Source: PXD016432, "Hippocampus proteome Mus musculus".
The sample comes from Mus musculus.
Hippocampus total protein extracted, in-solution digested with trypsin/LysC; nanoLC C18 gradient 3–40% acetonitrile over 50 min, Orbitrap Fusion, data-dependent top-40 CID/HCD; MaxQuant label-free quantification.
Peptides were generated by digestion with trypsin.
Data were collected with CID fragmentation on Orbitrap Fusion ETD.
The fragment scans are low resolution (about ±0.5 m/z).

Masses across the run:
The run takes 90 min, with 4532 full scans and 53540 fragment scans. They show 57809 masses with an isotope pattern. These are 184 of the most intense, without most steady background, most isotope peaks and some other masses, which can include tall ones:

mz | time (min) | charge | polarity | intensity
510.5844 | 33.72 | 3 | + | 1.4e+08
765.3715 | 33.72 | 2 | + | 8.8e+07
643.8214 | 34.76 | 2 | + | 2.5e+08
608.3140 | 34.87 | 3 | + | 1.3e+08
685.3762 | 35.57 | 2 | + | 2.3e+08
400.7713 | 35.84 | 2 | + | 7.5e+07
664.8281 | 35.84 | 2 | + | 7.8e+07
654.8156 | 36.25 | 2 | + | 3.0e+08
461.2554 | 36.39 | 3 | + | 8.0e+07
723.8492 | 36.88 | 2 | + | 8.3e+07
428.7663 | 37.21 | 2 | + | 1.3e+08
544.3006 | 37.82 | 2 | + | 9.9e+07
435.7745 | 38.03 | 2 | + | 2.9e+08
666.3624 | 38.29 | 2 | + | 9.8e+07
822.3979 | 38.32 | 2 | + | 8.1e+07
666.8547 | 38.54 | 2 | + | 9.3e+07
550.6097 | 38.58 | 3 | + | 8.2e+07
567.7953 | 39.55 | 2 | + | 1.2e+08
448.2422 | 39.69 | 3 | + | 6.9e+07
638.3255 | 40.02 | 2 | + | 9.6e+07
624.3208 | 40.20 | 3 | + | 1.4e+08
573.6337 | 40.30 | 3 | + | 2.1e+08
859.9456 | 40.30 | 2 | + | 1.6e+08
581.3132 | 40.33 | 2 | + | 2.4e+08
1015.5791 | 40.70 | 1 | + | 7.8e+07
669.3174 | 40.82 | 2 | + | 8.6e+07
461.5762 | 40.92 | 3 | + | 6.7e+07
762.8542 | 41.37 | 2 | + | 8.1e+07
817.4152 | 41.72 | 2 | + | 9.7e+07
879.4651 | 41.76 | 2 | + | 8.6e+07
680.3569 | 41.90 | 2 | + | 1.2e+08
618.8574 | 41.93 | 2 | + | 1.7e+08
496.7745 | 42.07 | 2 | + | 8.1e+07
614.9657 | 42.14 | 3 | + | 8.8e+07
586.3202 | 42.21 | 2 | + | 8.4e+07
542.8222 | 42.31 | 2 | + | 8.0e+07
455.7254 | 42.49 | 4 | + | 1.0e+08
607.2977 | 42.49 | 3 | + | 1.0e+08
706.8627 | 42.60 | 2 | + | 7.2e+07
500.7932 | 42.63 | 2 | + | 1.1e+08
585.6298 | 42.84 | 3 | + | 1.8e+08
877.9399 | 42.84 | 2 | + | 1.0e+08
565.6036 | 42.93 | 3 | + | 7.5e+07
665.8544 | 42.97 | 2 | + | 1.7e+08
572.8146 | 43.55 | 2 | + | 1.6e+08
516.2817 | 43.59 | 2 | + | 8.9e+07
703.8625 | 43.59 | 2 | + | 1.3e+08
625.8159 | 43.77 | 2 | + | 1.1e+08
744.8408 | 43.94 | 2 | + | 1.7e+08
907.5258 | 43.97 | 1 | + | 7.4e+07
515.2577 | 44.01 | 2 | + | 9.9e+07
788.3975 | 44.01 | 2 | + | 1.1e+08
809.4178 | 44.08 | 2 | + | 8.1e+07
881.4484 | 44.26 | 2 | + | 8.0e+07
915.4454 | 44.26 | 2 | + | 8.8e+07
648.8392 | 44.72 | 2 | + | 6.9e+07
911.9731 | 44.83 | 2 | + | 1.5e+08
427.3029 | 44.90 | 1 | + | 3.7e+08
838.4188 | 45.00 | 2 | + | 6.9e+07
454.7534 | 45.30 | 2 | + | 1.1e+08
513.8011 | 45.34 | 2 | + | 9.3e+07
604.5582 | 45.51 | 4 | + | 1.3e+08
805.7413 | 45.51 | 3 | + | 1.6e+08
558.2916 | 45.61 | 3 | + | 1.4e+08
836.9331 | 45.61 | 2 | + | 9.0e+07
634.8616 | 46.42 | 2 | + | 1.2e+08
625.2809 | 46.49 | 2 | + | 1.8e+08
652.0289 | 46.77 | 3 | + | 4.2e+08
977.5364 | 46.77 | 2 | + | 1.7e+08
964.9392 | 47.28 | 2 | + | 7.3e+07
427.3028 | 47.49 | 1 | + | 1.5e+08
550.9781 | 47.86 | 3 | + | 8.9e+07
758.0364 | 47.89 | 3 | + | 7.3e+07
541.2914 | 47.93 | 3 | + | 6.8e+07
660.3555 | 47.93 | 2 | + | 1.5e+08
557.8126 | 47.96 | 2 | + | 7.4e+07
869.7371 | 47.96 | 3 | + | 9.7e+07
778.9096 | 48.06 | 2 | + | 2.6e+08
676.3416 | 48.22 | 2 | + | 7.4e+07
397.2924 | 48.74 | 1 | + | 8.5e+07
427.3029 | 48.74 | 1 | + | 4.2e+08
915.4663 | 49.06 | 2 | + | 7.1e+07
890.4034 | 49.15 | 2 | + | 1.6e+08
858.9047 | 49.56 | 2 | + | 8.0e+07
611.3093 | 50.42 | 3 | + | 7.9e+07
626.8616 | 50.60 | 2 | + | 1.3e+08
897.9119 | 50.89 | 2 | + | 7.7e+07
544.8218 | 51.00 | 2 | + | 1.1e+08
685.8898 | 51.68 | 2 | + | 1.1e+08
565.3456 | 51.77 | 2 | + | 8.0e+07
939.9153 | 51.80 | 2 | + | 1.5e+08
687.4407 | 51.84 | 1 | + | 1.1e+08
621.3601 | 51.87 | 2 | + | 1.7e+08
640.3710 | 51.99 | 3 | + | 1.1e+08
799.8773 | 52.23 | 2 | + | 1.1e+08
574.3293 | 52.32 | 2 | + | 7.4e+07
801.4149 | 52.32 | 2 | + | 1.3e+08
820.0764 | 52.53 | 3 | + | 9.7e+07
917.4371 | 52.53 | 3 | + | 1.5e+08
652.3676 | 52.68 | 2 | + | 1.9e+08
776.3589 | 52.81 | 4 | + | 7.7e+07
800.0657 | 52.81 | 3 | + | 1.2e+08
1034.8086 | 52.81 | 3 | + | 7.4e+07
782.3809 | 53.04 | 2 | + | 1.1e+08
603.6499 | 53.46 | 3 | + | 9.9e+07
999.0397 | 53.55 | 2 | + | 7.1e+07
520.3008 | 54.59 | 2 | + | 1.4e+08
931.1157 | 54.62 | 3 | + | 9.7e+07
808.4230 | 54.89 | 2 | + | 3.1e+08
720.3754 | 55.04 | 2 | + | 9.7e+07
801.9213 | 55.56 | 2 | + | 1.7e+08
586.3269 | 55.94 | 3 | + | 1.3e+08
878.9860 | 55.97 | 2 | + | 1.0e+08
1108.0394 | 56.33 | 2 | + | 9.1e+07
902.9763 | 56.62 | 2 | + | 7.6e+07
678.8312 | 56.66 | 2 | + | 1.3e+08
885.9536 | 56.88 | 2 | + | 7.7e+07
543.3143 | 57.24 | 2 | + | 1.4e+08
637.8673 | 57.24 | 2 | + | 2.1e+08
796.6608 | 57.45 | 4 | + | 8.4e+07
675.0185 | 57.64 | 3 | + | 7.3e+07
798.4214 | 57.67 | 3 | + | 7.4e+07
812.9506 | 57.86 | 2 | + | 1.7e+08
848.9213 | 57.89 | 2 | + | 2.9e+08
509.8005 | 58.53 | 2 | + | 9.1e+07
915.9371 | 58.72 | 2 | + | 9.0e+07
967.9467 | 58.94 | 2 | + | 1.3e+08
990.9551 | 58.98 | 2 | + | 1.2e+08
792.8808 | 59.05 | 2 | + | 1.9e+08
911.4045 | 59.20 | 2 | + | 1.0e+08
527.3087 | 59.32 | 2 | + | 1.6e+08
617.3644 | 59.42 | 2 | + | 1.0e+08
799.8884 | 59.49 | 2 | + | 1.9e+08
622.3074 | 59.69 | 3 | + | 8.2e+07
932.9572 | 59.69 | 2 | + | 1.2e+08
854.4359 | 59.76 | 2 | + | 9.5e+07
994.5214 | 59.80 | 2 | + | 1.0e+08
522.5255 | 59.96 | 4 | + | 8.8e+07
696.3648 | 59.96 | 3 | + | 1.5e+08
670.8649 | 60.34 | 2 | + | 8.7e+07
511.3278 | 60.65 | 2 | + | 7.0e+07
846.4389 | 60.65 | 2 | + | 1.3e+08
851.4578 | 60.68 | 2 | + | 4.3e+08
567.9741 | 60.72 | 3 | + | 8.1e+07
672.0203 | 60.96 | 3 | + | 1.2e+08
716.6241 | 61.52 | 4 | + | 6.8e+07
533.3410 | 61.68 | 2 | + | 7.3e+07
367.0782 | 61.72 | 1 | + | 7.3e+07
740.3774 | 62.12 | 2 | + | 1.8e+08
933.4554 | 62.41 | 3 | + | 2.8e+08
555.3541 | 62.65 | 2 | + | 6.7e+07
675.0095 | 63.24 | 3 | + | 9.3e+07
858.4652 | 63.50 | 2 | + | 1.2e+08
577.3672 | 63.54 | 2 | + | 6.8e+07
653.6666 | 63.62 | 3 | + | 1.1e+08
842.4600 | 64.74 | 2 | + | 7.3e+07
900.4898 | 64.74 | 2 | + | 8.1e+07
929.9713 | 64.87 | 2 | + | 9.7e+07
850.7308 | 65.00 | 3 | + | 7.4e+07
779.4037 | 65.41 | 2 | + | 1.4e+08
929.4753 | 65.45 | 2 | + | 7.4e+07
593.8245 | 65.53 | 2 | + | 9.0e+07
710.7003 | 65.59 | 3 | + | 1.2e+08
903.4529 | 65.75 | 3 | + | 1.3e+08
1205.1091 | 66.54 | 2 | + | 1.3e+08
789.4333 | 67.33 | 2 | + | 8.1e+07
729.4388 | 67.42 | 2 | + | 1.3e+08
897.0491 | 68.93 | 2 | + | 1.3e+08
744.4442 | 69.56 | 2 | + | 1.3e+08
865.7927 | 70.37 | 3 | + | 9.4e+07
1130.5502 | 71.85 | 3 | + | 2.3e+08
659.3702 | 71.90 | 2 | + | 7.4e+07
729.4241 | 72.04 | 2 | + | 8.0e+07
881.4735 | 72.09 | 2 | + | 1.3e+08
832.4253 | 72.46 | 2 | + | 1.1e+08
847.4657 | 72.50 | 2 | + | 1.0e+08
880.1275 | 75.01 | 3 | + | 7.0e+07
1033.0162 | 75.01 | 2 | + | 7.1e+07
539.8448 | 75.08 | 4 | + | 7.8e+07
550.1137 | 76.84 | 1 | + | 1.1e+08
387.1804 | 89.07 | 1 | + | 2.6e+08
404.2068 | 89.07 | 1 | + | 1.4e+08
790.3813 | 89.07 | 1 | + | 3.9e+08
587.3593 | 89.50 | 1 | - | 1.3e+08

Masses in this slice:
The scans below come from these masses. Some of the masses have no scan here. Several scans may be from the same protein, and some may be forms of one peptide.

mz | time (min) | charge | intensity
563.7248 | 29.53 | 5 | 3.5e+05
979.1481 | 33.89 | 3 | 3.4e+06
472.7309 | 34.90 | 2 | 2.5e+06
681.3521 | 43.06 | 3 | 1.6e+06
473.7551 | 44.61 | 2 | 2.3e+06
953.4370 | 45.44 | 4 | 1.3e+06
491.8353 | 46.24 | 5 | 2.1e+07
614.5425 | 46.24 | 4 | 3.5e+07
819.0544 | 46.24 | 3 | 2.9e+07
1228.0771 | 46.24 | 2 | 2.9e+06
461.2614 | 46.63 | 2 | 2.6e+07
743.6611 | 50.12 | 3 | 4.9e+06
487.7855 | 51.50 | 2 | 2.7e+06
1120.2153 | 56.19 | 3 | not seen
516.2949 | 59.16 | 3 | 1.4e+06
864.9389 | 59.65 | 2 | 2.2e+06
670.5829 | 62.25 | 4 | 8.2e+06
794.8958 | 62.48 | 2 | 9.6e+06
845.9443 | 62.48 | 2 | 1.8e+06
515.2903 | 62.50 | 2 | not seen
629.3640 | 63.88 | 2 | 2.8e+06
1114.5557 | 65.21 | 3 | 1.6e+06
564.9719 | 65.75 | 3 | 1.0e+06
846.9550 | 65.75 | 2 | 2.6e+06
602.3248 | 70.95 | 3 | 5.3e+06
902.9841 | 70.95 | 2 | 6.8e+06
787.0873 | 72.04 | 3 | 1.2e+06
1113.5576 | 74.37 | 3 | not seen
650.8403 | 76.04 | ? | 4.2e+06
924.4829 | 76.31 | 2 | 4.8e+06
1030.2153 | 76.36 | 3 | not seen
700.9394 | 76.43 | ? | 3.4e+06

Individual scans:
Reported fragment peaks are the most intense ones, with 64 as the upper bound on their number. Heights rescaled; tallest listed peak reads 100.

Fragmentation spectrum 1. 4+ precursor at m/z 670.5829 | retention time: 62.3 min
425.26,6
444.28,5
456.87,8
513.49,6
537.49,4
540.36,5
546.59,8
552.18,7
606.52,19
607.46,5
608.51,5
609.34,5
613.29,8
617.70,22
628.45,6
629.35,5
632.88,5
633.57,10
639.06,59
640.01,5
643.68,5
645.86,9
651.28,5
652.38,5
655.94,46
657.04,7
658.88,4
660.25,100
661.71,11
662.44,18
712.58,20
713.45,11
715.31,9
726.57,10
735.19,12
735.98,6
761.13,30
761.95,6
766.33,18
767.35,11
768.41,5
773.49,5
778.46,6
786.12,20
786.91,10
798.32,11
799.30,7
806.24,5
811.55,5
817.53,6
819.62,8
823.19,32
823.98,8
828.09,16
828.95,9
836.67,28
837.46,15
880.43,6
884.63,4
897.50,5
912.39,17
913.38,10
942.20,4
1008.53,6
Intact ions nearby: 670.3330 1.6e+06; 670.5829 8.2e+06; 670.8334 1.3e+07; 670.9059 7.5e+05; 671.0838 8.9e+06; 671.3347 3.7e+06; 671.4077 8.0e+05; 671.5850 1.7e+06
Peak identities: 425.26 y3, 456.87 y7²⁺, 540.36 y4, 606.52 y9²⁺, 639.06 y15³⁺, 655.94 y10²⁺, 712.58 y11²⁺, 715.31 y17³⁺, 735.19 b12²⁺, 766.33 b6, 767.35 b6 13C, 786.12 y12²⁺, 798.32 y6, 823.19 y19³⁺, 828.09 b13²⁺, 836.67 y13²⁺, 880.43 b7, 884.63 b14²⁺, 912.39 y7, 913.38 y7 13C
Putative peptide: (carb)-GIWHNDNKTFLVWINEEDHLR
Assignment confidence: medium, 80%
Other possibilities: none in contention

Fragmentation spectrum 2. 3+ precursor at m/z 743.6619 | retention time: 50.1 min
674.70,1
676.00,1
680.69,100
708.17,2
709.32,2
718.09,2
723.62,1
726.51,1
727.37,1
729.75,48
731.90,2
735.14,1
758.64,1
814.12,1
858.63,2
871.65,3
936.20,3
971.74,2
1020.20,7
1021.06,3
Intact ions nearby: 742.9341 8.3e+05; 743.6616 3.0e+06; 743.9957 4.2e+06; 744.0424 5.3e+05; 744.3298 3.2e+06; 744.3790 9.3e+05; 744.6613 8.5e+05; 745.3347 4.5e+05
Peak identities: 680.69 y18³⁺ or b12-H2O²⁺, 871.65 y15²⁺, 936.20 y16²⁺, 971.74 y17²⁺, 1020.20 y18²⁺
Putative peptide: (carb)-FPAEDEFPDLSSHNNHMAK
Assignment confidence: low, 40%
Other possibilities: none in contention

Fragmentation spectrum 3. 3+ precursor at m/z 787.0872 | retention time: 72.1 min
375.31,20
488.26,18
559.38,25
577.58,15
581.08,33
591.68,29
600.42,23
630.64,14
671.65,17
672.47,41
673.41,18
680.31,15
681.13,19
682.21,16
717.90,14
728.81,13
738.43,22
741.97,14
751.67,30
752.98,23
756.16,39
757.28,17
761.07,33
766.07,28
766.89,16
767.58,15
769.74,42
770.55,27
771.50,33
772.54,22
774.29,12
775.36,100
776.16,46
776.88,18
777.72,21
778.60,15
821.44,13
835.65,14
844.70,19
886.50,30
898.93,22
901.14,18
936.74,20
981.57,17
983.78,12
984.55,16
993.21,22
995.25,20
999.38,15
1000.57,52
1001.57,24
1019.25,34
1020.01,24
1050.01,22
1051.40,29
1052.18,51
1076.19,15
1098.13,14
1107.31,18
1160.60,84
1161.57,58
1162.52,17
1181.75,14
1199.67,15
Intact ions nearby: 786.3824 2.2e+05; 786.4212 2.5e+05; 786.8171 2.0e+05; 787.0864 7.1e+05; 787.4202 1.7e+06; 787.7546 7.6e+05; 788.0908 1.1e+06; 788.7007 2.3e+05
Peak identities: 375.31 y3, 488.26 y4, 559.38 y5, 581.08 y10²⁺, 600.42 b10²⁺, 630.64 y11²⁺, 672.47 y6, 673.41 y6 13C, 680.31 b11²⁺, 681.13 y12²⁺, 771.50 y7, 844.70 b14²⁺, 886.50 y8, 901.14 b15²⁺, 936.74 b16²⁺, 981.57 b8-H2O, 993.21 b17²⁺, 995.25 y17²⁺, 1000.57 y9, 1001.57 y9 13C, 1098.13 b19-H2O²⁺, 1107.31 b19²⁺, 1160.60 y10, 1161.57 y10 13C, 1199.67 b10
Putative peptide: EKIEKELETVC(cam)NDVLALLDK
Assignment confidence: high, 99%
Other possibilities: none in contention

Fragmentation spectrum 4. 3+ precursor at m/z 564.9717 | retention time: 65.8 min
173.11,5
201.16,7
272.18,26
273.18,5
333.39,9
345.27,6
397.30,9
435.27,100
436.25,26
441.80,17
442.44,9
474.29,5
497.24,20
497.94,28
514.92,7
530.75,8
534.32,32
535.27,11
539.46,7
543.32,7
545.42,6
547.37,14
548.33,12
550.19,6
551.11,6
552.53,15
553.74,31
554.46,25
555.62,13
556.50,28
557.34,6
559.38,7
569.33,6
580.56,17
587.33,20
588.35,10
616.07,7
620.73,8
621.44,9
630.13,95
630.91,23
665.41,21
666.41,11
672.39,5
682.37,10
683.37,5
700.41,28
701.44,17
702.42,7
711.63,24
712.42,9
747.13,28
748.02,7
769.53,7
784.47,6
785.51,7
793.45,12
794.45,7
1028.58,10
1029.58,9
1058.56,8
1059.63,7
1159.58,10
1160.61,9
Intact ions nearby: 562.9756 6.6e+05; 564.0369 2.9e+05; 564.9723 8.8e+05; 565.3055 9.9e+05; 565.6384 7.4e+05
Peak identities: 173.11 a2, 201.16 b2, 272.18 y2, 333.39 y5²⁺, 397.30 y6²⁺, 435.27 y3, 436.25 y3 13C, 441.80 b9-H2O²⁺, 474.29 b5, 497.24 y8²⁺, 514.92 b10²⁺, 534.32 y4, 535.27 y4 13C, 553.74 y9²⁺, 569.33 b6-H2O, 580.56 b11²⁺, 587.33 b6, 588.35 b6 13C, 630.13 b12²⁺, 665.41 y5, 666.41 y5 13C, 682.37 b7-H2O, 683.37 b7-H2O 13C, 700.41 b7, 711.63 b13²⁺, 747.13 y13²⁺, 769.53 b8-H2O, 793.45 y6, 1028.58 b10, 1159.58 b11
Putative peptide: SLSDALISLQMVYPR
Assignment confidence: high, 99%
Other possibilities: none in contention

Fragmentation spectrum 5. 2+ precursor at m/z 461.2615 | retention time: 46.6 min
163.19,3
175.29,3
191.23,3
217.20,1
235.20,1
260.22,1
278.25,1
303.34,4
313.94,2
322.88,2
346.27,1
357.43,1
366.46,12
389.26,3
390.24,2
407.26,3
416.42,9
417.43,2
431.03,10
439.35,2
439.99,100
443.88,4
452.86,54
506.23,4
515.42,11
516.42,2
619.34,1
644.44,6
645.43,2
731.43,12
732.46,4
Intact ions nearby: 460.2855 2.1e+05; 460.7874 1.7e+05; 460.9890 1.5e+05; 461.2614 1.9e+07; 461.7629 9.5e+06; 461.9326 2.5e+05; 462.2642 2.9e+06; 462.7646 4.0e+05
Peak identities: 163.19 a1, 175.29 y1, 191.23 b1, 303.34 y2, 313.94 y5-H2O²⁺, 322.88 y5²⁺, 366.46 y6²⁺, 389.26 b3-H2O, 407.26 b3, 416.42 y3, 417.43 y3 13C, 506.23 b4, 515.42 y4, 516.42 y4 13C, 644.44 y5, 645.43 y5 13C, 731.43 y6, 732.46 y6 13C
Putative peptide: (carb)-FSEVLKR
Assignment confidence: fairly high, 90%
Other possibilities: none in contention

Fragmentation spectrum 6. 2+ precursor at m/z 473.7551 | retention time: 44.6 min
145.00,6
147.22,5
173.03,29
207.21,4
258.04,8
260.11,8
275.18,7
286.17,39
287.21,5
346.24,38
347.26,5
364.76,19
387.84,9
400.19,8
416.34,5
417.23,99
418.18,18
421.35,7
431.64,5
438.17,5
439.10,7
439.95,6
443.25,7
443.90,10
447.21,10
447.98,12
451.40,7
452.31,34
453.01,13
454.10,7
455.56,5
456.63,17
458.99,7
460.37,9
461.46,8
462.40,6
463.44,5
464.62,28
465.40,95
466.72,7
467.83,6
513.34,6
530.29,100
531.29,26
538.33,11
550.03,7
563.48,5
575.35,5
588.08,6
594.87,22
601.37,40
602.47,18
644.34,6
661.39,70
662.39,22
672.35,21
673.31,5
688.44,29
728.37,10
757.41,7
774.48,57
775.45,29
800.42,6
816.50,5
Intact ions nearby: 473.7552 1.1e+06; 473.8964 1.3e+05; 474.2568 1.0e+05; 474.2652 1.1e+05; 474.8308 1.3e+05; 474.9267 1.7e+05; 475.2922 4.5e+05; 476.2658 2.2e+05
Peak identities: 147.22 y1, 275.18 y2, 346.24 y3, 417.23 b3 or y4, 464.62 prec-H2O²⁺, 530.29 y5 or b4, 601.37 b5, 602.47 b5 13C, 644.34 a6, 672.35 b6, 673.31 b6 13C, 800.42 b7
Putative peptide: WDDLAAKK
Assignment confidence: low, 50%
Other possibilities: IELMNAQK [very low, 10%]
More than one sequence is compatible with the scan.

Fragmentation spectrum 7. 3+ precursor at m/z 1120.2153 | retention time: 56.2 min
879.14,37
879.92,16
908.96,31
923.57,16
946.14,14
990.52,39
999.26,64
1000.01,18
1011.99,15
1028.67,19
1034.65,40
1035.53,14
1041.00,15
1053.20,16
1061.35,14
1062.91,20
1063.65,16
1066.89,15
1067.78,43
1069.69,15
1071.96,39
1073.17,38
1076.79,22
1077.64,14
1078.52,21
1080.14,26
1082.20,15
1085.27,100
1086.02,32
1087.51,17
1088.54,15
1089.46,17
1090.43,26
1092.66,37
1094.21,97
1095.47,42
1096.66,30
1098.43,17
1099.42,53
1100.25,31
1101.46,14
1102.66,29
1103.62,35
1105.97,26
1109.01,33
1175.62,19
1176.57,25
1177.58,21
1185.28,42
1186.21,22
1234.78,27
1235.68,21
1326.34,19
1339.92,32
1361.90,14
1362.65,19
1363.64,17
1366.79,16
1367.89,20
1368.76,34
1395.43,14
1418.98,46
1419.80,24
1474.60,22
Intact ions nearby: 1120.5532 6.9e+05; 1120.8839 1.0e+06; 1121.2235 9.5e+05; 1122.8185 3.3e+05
Peak identities: 990.52 b9, 999.26 y18²⁺, 1034.65 y28³⁺, 1062.91 b20²⁺, 1087.51 y9, 1176.57 b10, 1177.58 b10 13C, 1185.28 y21²⁺, 1234.78 y10 or y22²⁺, 1339.92 y24²⁺, 1362.65 b12, 1363.64 b12 13C, 1395.43 b25²⁺, 1418.98 y26²⁺
Putative peptide: (carb)-VDHQTGPIVWGEPGTNGQHAFYQLIHQGTK
Assignment confidence: very low, 25%
Other possibilities: none in contention

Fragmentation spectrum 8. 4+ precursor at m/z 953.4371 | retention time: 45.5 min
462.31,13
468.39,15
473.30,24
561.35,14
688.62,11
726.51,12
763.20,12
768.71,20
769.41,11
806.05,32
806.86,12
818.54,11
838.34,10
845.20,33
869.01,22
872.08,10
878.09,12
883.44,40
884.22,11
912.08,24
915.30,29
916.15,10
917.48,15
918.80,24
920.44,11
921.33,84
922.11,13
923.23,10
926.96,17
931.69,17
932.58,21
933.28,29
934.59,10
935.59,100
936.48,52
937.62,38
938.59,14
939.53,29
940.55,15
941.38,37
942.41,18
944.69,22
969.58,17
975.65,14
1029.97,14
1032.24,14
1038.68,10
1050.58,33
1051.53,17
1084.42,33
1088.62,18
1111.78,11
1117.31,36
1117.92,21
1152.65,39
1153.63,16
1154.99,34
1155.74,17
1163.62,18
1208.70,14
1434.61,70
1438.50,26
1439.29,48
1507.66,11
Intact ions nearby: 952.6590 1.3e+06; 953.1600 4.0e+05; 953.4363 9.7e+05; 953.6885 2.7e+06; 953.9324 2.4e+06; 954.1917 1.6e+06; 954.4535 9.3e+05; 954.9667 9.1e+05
Peak identities: 462.31 y4, 468.39 y8²⁺, 561.35 y5, 818.54 y15²⁺, 838.34 y7, 845.20 b23³⁺, 869.01 b15²⁺, 917.48 b16²⁺ or y8-H2O, 921.33 b25³⁺, 935.59 y8, 936.48 y8 13C, 1032.24 b18²⁺, 1050.58 y9, 1051.53 y9 13C, 1084.42 b29³⁺, 1088.62 b19²⁺, 1117.31 b30³⁺, 1152.65 b20²⁺, 1154.99 b31³⁺, 1163.62 y10, 1438.50 b26²⁺, 1507.66 y14
Putative peptide: (cam)-HGGYQPSDEHKTDLNPDNLQGGDDLDPNYVLSSR
Assignment confidence: very low, 20%
Other possibilities: H(cam)GGYQPSDEHKTDLNPDNLQGGDDLDPNYVLSSR [very low, 15%]; HGGYQPSDEH(cam)KTDLNPDNLQGGDDLDPNYVLSSR [very low, 15%]; HGGYQPSDE(cam)HKTDLNPDNLQGGDDLDPNYVLSSR [very low, 5%]
Localization is not certain.

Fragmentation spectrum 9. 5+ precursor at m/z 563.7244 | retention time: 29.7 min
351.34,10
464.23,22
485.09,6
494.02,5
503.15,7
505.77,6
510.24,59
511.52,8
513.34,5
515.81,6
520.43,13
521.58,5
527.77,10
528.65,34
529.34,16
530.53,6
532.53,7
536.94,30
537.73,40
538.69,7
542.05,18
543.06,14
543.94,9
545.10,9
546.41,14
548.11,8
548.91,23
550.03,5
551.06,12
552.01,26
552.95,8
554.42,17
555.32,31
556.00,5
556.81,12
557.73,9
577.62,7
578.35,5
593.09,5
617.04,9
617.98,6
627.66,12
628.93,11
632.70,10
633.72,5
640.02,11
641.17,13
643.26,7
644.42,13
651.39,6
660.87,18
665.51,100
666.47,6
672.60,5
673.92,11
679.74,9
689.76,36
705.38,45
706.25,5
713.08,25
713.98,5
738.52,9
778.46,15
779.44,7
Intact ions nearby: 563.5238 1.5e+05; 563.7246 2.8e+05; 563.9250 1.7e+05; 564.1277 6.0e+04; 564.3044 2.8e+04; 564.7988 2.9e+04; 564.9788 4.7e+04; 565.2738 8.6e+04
Peak identities: 351.34 b3 or b6²⁺, 705.38 y21³⁺, 713.08 y14²⁺, 778.46 y8
Putative peptide: RPPPPRPVAPPARPAPPQRPPPPSGAR selected as M+1
Assignment confidence: fairly high, 90%
Other possibilities: none in contention

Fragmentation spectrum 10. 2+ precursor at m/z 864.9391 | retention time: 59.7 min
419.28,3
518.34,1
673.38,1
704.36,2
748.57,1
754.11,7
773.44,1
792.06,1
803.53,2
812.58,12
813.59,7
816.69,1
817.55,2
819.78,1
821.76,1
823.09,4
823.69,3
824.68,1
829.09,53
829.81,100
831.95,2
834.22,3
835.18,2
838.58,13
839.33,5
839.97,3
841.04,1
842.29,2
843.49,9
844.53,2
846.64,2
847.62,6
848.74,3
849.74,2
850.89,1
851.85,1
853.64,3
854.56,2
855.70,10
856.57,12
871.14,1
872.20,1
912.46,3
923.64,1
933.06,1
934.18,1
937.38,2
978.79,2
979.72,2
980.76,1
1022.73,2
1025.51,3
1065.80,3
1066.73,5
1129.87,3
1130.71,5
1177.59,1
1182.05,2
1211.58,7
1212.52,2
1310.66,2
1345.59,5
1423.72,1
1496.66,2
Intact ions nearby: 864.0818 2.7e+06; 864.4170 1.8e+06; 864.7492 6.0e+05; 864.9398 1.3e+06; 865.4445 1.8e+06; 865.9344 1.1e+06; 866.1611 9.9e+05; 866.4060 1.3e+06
Peak identities: 419.28 b3, 704.36 b5, 817.55 b6, 855.70 prec-H2O²⁺, 912.46 y7, 1025.51 y8, 1211.58 y9, 1212.52 y9 13C
Putative peptide: (cam)-TFLVWINEEDHLR
Assignment confidence: low, 40%
Other possibilities: none in contention

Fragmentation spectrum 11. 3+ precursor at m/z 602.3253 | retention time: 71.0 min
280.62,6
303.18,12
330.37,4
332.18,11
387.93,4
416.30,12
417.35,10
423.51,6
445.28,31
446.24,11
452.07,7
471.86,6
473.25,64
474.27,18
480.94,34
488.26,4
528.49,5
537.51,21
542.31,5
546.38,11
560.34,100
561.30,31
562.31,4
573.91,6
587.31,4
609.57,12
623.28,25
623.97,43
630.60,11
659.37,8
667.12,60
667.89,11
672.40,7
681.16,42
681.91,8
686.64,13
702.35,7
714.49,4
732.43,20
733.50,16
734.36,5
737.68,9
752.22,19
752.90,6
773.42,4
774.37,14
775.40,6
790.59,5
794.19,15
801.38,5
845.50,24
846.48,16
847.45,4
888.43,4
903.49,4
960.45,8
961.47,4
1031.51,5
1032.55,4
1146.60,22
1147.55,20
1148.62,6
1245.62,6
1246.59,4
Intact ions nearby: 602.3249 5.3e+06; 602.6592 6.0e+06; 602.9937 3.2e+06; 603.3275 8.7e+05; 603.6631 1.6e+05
Peak identities: 280.62 y5²⁺, 303.18 y2, 330.37 y6²⁺, 332.18 b3, 416.30 y3, 445.28 b4, 446.24 b4 13C, 471.86 y9-H2O²⁺, 473.25 y4, 474.27 y4 13C, 480.94 y9²⁺, 537.51 y10²⁺, 542.31 y5-H2O, 546.38 b5, 560.34 y5, 561.30 y5 13C, 573.91 b10²⁺, 623.28 b11²⁺, 630.60 y11²⁺, 659.37 y6, 667.12 b12²⁺, 681.16 y12²⁺, 686.64 b13-H2O²⁺, 714.49 b6-H2O, 732.43 b6, 737.68 y13²⁺, 752.22 b14²⁺, 774.37 y7, 775.40 y7 13C, 794.19 y14²⁺, 845.50 b7, 846.48 b7 13C, 903.49 y8, 960.45 y9, 961.47 y9 13C, 1031.51 b9, 1032.55 b9 13C, 1146.60 b10, 1245.62 b11, 1246.59 b11 13C
Putative peptide: FALITWIGEDVSGLQR
Assignment confidence: high, 99%
Other possibilities: none in contention

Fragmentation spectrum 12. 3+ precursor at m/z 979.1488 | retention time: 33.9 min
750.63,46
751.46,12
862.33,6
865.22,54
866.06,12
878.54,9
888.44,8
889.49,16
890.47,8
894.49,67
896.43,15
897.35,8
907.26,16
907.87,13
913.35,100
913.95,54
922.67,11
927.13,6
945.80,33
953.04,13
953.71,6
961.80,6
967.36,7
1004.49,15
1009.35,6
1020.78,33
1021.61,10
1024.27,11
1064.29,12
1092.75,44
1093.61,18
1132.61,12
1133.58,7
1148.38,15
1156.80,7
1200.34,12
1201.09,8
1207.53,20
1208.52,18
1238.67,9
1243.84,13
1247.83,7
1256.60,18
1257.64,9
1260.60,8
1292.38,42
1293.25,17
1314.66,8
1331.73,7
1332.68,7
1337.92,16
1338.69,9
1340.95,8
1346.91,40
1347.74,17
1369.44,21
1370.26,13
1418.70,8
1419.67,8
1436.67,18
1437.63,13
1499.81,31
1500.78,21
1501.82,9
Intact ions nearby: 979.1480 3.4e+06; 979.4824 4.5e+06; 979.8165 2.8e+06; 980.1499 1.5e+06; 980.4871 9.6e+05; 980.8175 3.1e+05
Peak identities: 750.63 y14²⁺, 865.22 y16²⁺, 889.49 y8, 890.47 y8 13C, 894.49 y26³⁺, 896.43 b10, 897.35 b10 13C, 913.35 y27³⁺, 922.67 y17²⁺, 945.80 y28³⁺, 1004.49 y9, 1020.78 y19²⁺, 1024.27 b21²⁺, 1064.29 y20²⁺, 1092.75 y21²⁺, 1132.61 y10, 1133.58 y10 13C, 1156.80 y22²⁺, 1200.34 y23²⁺, 1207.53 b13, 1208.52 b13 13C, 1243.84 y24²⁺, 1260.60 y11, 1292.38 y25²⁺, 1314.66 y12-NH3, 1331.73 y12, 1332.68 y12 13C, 1340.95 y26²⁺, 1346.91 b27²⁺, 1369.44 y27²⁺, 1418.70 b15-H2O, 1436.67 b15, 1437.63 b15 13C, 1499.81 y14, 1500.78 y14 13C
Putative peptide: TPGPPSSQGSPVDTQPAAQKDSSQTLEPK
Assignment confidence: high, 99%
Other possibilities: none in contention

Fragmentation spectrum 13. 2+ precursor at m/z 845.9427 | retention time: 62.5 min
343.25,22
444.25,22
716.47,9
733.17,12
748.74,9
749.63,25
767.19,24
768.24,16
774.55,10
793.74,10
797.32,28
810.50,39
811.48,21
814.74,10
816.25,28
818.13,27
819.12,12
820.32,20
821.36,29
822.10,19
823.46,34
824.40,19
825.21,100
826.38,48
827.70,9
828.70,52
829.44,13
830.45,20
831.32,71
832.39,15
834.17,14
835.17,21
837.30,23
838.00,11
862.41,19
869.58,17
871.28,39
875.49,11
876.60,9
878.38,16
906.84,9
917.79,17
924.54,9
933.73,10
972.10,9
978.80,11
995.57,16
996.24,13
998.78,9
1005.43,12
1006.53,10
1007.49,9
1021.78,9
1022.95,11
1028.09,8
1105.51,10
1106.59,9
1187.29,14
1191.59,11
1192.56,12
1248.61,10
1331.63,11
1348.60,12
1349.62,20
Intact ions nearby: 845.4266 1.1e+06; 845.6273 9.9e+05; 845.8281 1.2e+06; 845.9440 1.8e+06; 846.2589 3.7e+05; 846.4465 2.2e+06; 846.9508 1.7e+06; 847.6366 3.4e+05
Peak identities: no ion series assigned
Putative peptide: unidentified

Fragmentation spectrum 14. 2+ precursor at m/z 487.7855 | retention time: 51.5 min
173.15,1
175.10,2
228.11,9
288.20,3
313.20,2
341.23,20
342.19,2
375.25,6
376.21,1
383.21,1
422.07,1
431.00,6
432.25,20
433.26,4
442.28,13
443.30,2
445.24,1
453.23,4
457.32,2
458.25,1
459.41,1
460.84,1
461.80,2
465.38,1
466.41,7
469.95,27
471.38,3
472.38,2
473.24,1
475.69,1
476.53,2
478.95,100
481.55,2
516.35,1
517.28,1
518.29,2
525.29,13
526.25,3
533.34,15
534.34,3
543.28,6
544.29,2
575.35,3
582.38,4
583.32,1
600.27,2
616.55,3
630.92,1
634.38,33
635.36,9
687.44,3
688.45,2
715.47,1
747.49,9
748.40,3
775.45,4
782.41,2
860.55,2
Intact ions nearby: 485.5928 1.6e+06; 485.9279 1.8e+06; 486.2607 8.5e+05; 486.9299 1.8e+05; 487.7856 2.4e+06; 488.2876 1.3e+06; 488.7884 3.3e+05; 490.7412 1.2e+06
Peak identities: 228.11 b2, 288.20 y2, 313.20 a3, 341.23 b3, 375.25 y3, 376.21 y3 13C, 431.00 y8²⁺, 432.25 y4, 433.26 y4 13C, 442.28 b4, 443.30 b4 13C, 478.95 prec-H2O²⁺, 525.29 b5-H2O, 526.25 b5-H2O 13C, 533.34 y5, 534.34 y5 13C, 543.28 b5, 544.29 b5 13C, 582.38 b6-H2O, 583.32 b6-H2O 13C, 600.27 b6, 634.38 y6, 635.36 y6 13C, 687.44 b7, 747.49 y7, 748.40 y7 13C
Putative peptide: (carb)-ALLTTGSLR
Assignment confidence: fairly high, 90%
Other possibilities: none in contention

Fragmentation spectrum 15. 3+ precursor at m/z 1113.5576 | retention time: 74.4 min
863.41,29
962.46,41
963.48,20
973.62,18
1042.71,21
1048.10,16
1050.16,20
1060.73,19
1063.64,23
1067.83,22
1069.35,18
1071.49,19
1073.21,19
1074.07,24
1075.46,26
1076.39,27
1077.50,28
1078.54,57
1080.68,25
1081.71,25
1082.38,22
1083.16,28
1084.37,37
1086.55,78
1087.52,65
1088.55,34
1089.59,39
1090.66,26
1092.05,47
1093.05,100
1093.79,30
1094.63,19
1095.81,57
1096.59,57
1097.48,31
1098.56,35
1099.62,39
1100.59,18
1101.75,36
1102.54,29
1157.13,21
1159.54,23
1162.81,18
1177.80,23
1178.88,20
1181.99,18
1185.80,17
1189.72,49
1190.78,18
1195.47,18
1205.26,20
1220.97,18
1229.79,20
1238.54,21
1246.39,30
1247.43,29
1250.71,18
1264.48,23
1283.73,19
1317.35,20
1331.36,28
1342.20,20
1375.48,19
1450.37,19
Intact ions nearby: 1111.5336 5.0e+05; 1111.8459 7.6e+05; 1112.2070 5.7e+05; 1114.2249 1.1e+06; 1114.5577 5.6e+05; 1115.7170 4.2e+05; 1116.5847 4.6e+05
Peak identities: 863.41 y8, 962.46 y9, 963.48 y9 13C, 973.62 b9, 1075.46 y10 or b20²⁺, 1081.71 y20²⁺, 1189.72 y11, 1190.78 y11 13C, 1238.54 b23²⁺, 1331.36 b25²⁺
Putative peptide: SKPTDIFAIGFEEMVELNAGNIVNASTTNQK
Assignment confidence: fairly high, 90%
Other possibilities: none in contention

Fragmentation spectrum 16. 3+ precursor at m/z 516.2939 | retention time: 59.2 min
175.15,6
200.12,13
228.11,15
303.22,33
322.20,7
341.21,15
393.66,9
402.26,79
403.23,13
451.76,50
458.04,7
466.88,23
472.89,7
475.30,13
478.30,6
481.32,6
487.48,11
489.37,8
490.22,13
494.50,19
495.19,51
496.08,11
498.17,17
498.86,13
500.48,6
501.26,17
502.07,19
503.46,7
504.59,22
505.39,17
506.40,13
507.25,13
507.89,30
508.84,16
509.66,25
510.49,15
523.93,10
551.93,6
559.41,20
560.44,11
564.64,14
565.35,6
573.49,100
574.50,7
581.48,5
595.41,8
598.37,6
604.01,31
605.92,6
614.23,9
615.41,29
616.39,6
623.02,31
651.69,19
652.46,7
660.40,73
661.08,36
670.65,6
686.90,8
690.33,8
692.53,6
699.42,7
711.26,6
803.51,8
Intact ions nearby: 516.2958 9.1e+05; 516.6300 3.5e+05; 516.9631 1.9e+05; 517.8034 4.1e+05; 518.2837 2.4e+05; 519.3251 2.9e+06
Peak identities: 175.15 y1, 402.26 y3 or b3, 495.19 y9²⁺, 509.66 b9²⁺, 573.49 y10²⁺ or b10²⁺, 686.90 b12²⁺
Putative peptide: C(cam)KIRVFVGGQINR
Assignment confidence: low, 40%
Other possibilities: none in contention

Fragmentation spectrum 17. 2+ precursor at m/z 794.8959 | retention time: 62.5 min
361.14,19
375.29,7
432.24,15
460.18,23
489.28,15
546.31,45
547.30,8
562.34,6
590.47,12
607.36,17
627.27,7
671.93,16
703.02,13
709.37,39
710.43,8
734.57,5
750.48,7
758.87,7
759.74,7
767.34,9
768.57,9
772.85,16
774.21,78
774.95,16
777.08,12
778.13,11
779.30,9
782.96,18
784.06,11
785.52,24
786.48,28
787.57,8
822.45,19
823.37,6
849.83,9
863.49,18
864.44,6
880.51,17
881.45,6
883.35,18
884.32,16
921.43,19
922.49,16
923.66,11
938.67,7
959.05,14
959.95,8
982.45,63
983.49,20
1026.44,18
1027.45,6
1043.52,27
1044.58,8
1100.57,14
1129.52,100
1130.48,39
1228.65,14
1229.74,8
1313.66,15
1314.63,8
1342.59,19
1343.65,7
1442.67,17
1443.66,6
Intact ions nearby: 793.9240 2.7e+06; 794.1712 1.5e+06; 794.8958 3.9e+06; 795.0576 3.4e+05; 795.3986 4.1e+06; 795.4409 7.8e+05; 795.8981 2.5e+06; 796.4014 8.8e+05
Peak identities: 361.14 b3, 375.29 y3, 432.24 a4, 460.18 b4, 489.28 y4, 546.31 y5, 547.30 y5 13C, 607.36 b5, 671.93 y11²⁺, 709.37 y6, 710.43 y6 13C, 767.34 b6, 822.45 y7, 823.37 y7 13C, 863.49 b7-NH3, 864.44 b7-NH3 13C, 880.51 b7, 881.45 b7 13C, 982.45 y8, 983.49 y8 13C, 1026.44 b8-NH3, 1027.45 b8-NH3 13C, 1043.52 b8, 1044.58 b8 13C, 1100.57 b9, 1129.52 y9, 1130.48 y9 13C, 1228.65 y10, 1229.74 y10 13C, 1313.66 b11, 1314.63 b11 13C, 1342.59 y11, 1343.65 y11 13C, 1442.67 b12, 1443.66 b12 13C
Putative peptide: VFNVFC(cam)LYGNVEK
Assignment confidence: high, 99%
Other possibilities: none in contention

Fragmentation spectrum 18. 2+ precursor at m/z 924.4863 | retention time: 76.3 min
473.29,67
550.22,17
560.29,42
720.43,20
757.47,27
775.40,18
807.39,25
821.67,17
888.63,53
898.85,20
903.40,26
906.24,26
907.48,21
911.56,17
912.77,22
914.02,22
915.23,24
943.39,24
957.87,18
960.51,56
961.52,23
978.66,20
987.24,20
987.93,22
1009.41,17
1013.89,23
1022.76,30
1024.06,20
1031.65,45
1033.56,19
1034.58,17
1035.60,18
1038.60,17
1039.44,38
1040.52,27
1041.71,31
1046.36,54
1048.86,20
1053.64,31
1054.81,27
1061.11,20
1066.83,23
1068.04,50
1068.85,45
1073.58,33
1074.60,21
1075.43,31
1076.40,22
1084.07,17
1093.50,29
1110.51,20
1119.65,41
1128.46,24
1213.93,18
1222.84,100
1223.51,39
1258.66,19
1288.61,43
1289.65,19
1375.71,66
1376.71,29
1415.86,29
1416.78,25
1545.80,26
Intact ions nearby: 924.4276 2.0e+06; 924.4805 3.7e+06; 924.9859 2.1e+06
Peak identities: 473.29 y4, 560.29 y5, 757.47 b6-H2O or y7-NH3, 775.40 b6, 888.63 b7, 903.40 y8, 960.51 y9, 961.52 y9 13C, 1073.58 y10, 1288.61 b11, 1289.65 b11 13C, 1375.71 b12, 1376.71 b12 13C, 1545.80 b14
Putative peptide: (carb)-FALITWIGEDVSGLQR
Assignment confidence: low, 40%
Other possibilities: none in contention

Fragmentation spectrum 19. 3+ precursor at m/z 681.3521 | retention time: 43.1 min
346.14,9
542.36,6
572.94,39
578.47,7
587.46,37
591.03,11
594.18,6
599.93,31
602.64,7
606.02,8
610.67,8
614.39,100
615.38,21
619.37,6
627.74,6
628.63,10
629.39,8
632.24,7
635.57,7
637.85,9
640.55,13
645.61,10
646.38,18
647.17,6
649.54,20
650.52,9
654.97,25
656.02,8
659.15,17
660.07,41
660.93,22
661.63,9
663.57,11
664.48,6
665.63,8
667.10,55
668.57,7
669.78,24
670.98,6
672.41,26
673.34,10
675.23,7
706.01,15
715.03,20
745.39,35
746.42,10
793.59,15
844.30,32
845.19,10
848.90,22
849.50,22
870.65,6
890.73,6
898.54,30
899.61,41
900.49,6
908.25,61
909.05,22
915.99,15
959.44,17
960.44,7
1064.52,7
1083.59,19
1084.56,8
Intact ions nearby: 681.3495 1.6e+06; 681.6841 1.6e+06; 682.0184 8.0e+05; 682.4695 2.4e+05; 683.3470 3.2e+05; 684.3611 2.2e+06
Peak identities: 346.14 b3, 542.36 b10²⁺, 572.94 y10²⁺, 591.03 b11-H2O²⁺, 599.93 b11²⁺, 614.39 y5, 615.38 y5 13C, 640.55 b12-H2O²⁺, 649.54 b12²⁺, 706.01 b13-H2O²⁺, 715.03 b13²⁺, 745.39 y6, 746.42 y6 13C, 844.30 y7, 845.19 y7 13C, 848.90 y15²⁺, 898.54 b8, 899.61 y16²⁺, 959.44 y8, 960.44 y8 13C, 1083.59 b10, 1084.56 b10 13C
Putative peptide: (carb)-SNTPIKVDGKDVMPEVNR
Assignment confidence: very low, 35%
Other possibilities: none in contention

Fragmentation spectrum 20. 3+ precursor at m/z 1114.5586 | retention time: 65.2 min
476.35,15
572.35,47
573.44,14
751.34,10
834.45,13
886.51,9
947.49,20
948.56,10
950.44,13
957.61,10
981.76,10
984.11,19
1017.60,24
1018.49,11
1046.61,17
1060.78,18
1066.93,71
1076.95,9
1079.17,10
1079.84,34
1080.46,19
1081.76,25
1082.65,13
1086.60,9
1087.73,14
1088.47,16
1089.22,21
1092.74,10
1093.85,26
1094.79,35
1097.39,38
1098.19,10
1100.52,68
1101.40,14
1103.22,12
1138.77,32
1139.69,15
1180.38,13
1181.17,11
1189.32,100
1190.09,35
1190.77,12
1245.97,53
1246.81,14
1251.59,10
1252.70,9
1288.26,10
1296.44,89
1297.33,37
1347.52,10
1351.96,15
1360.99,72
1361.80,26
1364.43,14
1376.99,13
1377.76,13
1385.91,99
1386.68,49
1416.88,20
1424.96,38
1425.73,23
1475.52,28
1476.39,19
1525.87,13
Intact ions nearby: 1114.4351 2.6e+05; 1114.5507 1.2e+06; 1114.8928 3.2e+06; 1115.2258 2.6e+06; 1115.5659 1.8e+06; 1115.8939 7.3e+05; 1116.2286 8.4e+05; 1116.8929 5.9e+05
Peak identities: 572.35 y6, 573.44 y6 13C, 751.34 b6, 834.45 b7-H2O, 886.51 y9, 947.49 b8-H2O, 948.56 b8-H2O 13C, 957.61 y10, 981.76 y18²⁺, 984.11 y27³⁺, 1066.93 y29³⁺, 1081.76 y20²⁺, 1086.60 y11, 1138.77 y21²⁺, 1180.38 b10 or y22-H2O²⁺, 1189.32 y22²⁺, 1245.97 y23²⁺, 1251.59 b11, 1252.70 b11 13C, 1296.44 y24²⁺, 1360.99 y25²⁺, 1385.91 b24²⁺, 1424.96 y26²⁺, 1475.52 y27²⁺, 1525.87 y28²⁺
Putative peptide: (carb)-TFTTQETITNAETAKEWFLEAAKDPSAVAK
Assignment confidence: fairly high, 85%
Other possibilities: none in contention

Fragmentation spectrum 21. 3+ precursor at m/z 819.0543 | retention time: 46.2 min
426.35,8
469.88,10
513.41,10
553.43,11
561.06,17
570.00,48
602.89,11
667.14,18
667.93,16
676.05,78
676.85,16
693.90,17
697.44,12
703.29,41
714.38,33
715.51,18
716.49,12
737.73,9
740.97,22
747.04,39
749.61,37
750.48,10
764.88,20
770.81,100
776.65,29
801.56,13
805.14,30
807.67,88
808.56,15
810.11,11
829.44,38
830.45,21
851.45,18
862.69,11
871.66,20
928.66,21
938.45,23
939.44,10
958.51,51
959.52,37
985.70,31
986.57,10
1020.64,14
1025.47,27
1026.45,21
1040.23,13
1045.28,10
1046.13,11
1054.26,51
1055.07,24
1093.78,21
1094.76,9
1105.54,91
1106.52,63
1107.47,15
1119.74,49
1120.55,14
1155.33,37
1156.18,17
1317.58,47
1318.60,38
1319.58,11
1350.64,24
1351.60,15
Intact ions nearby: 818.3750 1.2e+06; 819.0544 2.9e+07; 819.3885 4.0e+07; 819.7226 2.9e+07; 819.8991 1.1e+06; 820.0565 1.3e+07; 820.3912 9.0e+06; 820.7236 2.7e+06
Peak identities: 426.35 y7²⁺, 469.88 y8²⁺, 513.41 y9²⁺, 553.43 b9²⁺, 570.00 y10²⁺, 676.05 y12²⁺, 703.29 b18³⁺, 714.38 y6 or b6, 747.04 b19³⁺, 749.61 y13²⁺, 829.44 b7, 830.45 b7 13C, 851.45 y7, 871.66 b15²⁺ or y15²⁺, 928.66 b16²⁺, 938.45 y8, 939.44 y8 13C, 958.51 b8, 959.52 b8 13C, 985.70 b17²⁺, 1025.47 y9, 1026.45 y9 13C, 1054.26 b18²⁺, 1093.78 y19²⁺, 1105.54 b9, 1106.52 b9 13C, 1119.74 b19²⁺, 1155.33 b20²⁺, 1317.58 b11, 1318.60 b11 13C, 1350.64 y12, 1351.60 y12 13C
Putative peptide: LRFPAEDEFPDLSSHNNHMAK
Assignment confidence: high, 99%
Other possibilities: none in contention

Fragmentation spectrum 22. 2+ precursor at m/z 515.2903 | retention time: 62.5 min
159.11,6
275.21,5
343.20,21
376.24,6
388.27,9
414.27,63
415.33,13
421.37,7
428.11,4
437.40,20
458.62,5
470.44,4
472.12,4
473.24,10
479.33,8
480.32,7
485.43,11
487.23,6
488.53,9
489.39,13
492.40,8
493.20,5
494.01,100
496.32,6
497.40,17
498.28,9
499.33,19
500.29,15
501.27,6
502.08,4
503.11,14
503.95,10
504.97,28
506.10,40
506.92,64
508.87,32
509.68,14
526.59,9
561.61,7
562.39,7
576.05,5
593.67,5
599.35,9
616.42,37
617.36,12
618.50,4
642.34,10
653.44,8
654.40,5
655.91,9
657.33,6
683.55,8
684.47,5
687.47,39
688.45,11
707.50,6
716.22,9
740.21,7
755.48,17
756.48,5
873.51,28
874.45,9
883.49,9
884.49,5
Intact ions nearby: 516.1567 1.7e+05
Peak identities: 159.11 imm. W, 275.21 y2, 343.20 b2, 388.27 y3, 414.27 b3, 415.33 b3 13C, 437.40 y7²⁺, 499.33 y4-H2O, 506.10 prec-H2O²⁺, 599.35 y5-NH3, 616.42 y5, 617.36 y5 13C, 642.34 b5, 687.47 y6, 688.45 y6 13C, 755.48 b6, 756.48 b6 13C, 873.51 y7, 874.45 y7 13C, 883.49 b7, 884.49 b7 13C
Putative peptide: (carb)-LWAVELQK
Assignment confidence: fairly high, 90%
Other possibilities: none in contention

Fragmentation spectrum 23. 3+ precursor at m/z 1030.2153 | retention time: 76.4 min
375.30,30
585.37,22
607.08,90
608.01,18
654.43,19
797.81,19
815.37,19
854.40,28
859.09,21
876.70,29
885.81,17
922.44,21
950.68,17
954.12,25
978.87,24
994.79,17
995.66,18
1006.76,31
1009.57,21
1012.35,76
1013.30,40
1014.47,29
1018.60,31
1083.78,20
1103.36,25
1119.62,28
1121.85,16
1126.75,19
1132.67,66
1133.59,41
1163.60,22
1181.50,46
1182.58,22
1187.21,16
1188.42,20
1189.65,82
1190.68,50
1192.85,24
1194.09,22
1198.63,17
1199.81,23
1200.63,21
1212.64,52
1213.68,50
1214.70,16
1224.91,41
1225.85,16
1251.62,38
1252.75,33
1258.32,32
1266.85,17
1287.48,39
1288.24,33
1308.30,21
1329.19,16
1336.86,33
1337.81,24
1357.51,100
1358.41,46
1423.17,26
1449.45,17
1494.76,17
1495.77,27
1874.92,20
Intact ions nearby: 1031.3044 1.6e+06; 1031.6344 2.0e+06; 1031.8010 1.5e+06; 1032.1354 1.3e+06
Peak identities: 375.30 y3, 654.43 b7, 797.81 y14²⁺, 854.40 b9, 876.70 b17²⁺, 922.44 y8, 954.12 y17²⁺, 978.87 b19²⁺, 1083.78 b21²⁺, 1132.67 y10, 1133.59 y10 13C, 1163.60 b12-H2O, 1181.50 b12, 1182.58 b12 13C, 1189.65 y11, 1190.68 y11 13C, 1199.81 b23-H2O²⁺, 1258.32 b24²⁺, 1336.86 y12, 1337.81 y12 13C, 1357.51 b26²⁺, 1423.17 b27²⁺, 1494.76 b15
Putative peptide: GLIDGVVEADLVEALQEFGPISYVVVMPK selected as M+1
Assignment confidence: low, 60%
Other possibilities: GLIDGVVEADLVEALQ(deam)EFGPISYVVVMPK [very low, 25%]
Either deamidation, or the instrument picked a heavier isotope.

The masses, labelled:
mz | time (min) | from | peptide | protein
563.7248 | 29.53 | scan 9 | RPPPPRPVAPPARPAPPQRPPPPSGAR selected as M+1 | Synj1
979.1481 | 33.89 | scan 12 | TPGPPSSQGSPVDTQPAAQKDSSQTLEPK | Synj1
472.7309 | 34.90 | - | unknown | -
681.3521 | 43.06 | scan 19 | (carb)-SNTPIKVDGKDVMPEVNR (only a guess) | Gpi, if the peptide is right
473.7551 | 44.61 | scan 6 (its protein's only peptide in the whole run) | WDDLAAKK (uncertain) | Rps6ka5, if the peptide is right (rests on one peptide)
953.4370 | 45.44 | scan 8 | (cam)-HGGYQPSDEHKTDLNPDNLQGGDDLDPNYVLSSR (only a guess) | Ckb, if the peptide is right
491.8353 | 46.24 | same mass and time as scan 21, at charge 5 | LRFPAEDEFPDLSSHNNHMAK | Ckb
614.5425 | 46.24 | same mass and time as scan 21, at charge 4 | LRFPAEDEFPDLSSHNNHMAK | Ckb
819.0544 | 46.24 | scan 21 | LRFPAEDEFPDLSSHNNHMAK | Ckb
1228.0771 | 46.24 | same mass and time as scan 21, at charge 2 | LRFPAEDEFPDLSSHNNHMAK | Ckb
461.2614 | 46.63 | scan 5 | (carb)-FSEVLKR | Ckb
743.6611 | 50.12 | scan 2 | (carb)-FPAEDEFPDLSSHNNHMAK (only a guess) | Ckb, if the peptide is right
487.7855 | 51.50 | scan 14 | (carb)-ALLTTGSLR | Synj1
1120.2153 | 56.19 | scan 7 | (carb)-VDHQTGPIVWGEPGTNGQHAFYQLIHQGTK (only a guess) | Gpi, if the peptide is right
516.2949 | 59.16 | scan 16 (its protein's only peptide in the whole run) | C(cam)KIRVFVGGQINR (only a guess) | Slc12a3, if the peptide is right (rests on one peptide)
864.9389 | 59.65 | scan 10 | (cam)-TFLVWINEEDHLR (only a guess) | Ckb, if the peptide is right
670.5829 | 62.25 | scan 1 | (carb)-GIWHNDNKTFLVWINEEDHLR (uncertain) | Ckb, if the peptide is right
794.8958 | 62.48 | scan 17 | VFNVFC(cam)LYGNVEK | Hnrnpl
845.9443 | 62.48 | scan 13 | unknown | -
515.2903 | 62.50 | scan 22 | (carb)-LWAVELQK | Synj1
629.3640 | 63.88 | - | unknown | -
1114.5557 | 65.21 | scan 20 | (carb)-TFTTQETITNAETAKEWFLEAAKDPSAVAK | Gpi
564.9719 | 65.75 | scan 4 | SLSDALISLQMVYPR | Nckap1
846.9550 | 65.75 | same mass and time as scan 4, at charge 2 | SLSDALISLQMVYPR | Nckap1
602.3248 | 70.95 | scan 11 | FALITWIGEDVSGLQR | Cotl1
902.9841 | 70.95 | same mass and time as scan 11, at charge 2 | FALITWIGEDVSGLQR | Cotl1
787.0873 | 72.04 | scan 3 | EKIEKELETVC(cam)NDVLALLDK | Ywhah
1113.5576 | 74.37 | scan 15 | SKPTDIFAIGFEEMVELNAGNIVNASTTNQK | Synj1
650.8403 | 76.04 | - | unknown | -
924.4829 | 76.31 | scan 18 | (carb)-FALITWIGEDVSGLQR (only a guess) | Cotl1, if the peptide is right
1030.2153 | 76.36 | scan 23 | GLIDGVVEADLVEALQEFGPISYVVVMPK selected as M+1 (uncertain) | Hnrnpl
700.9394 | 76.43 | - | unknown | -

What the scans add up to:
- Scans 5 and 21: 2 peptides of Creatine kinase B-type (Ckb, Q04447). These scans cover residues 12-32 and 308-314 of its 381 residues. Scans 1, 2, 8 and 10 may belong here too.
- Scans 9, 12, 14, 15 and 22: 5 peptides of Synaptojanin-1 (Synj1, Q8CHC4). These scans cover residues 495-503, 579-617 and 1075-1130 of its 1574 residues.
- Scans 17 and 23: 2 peptides of Heterogeneous nuclear ribonucleoprotein L (Hnrnpl, Q8R081). These scans cover residues 105-133 and 396-408 of its 586 residues.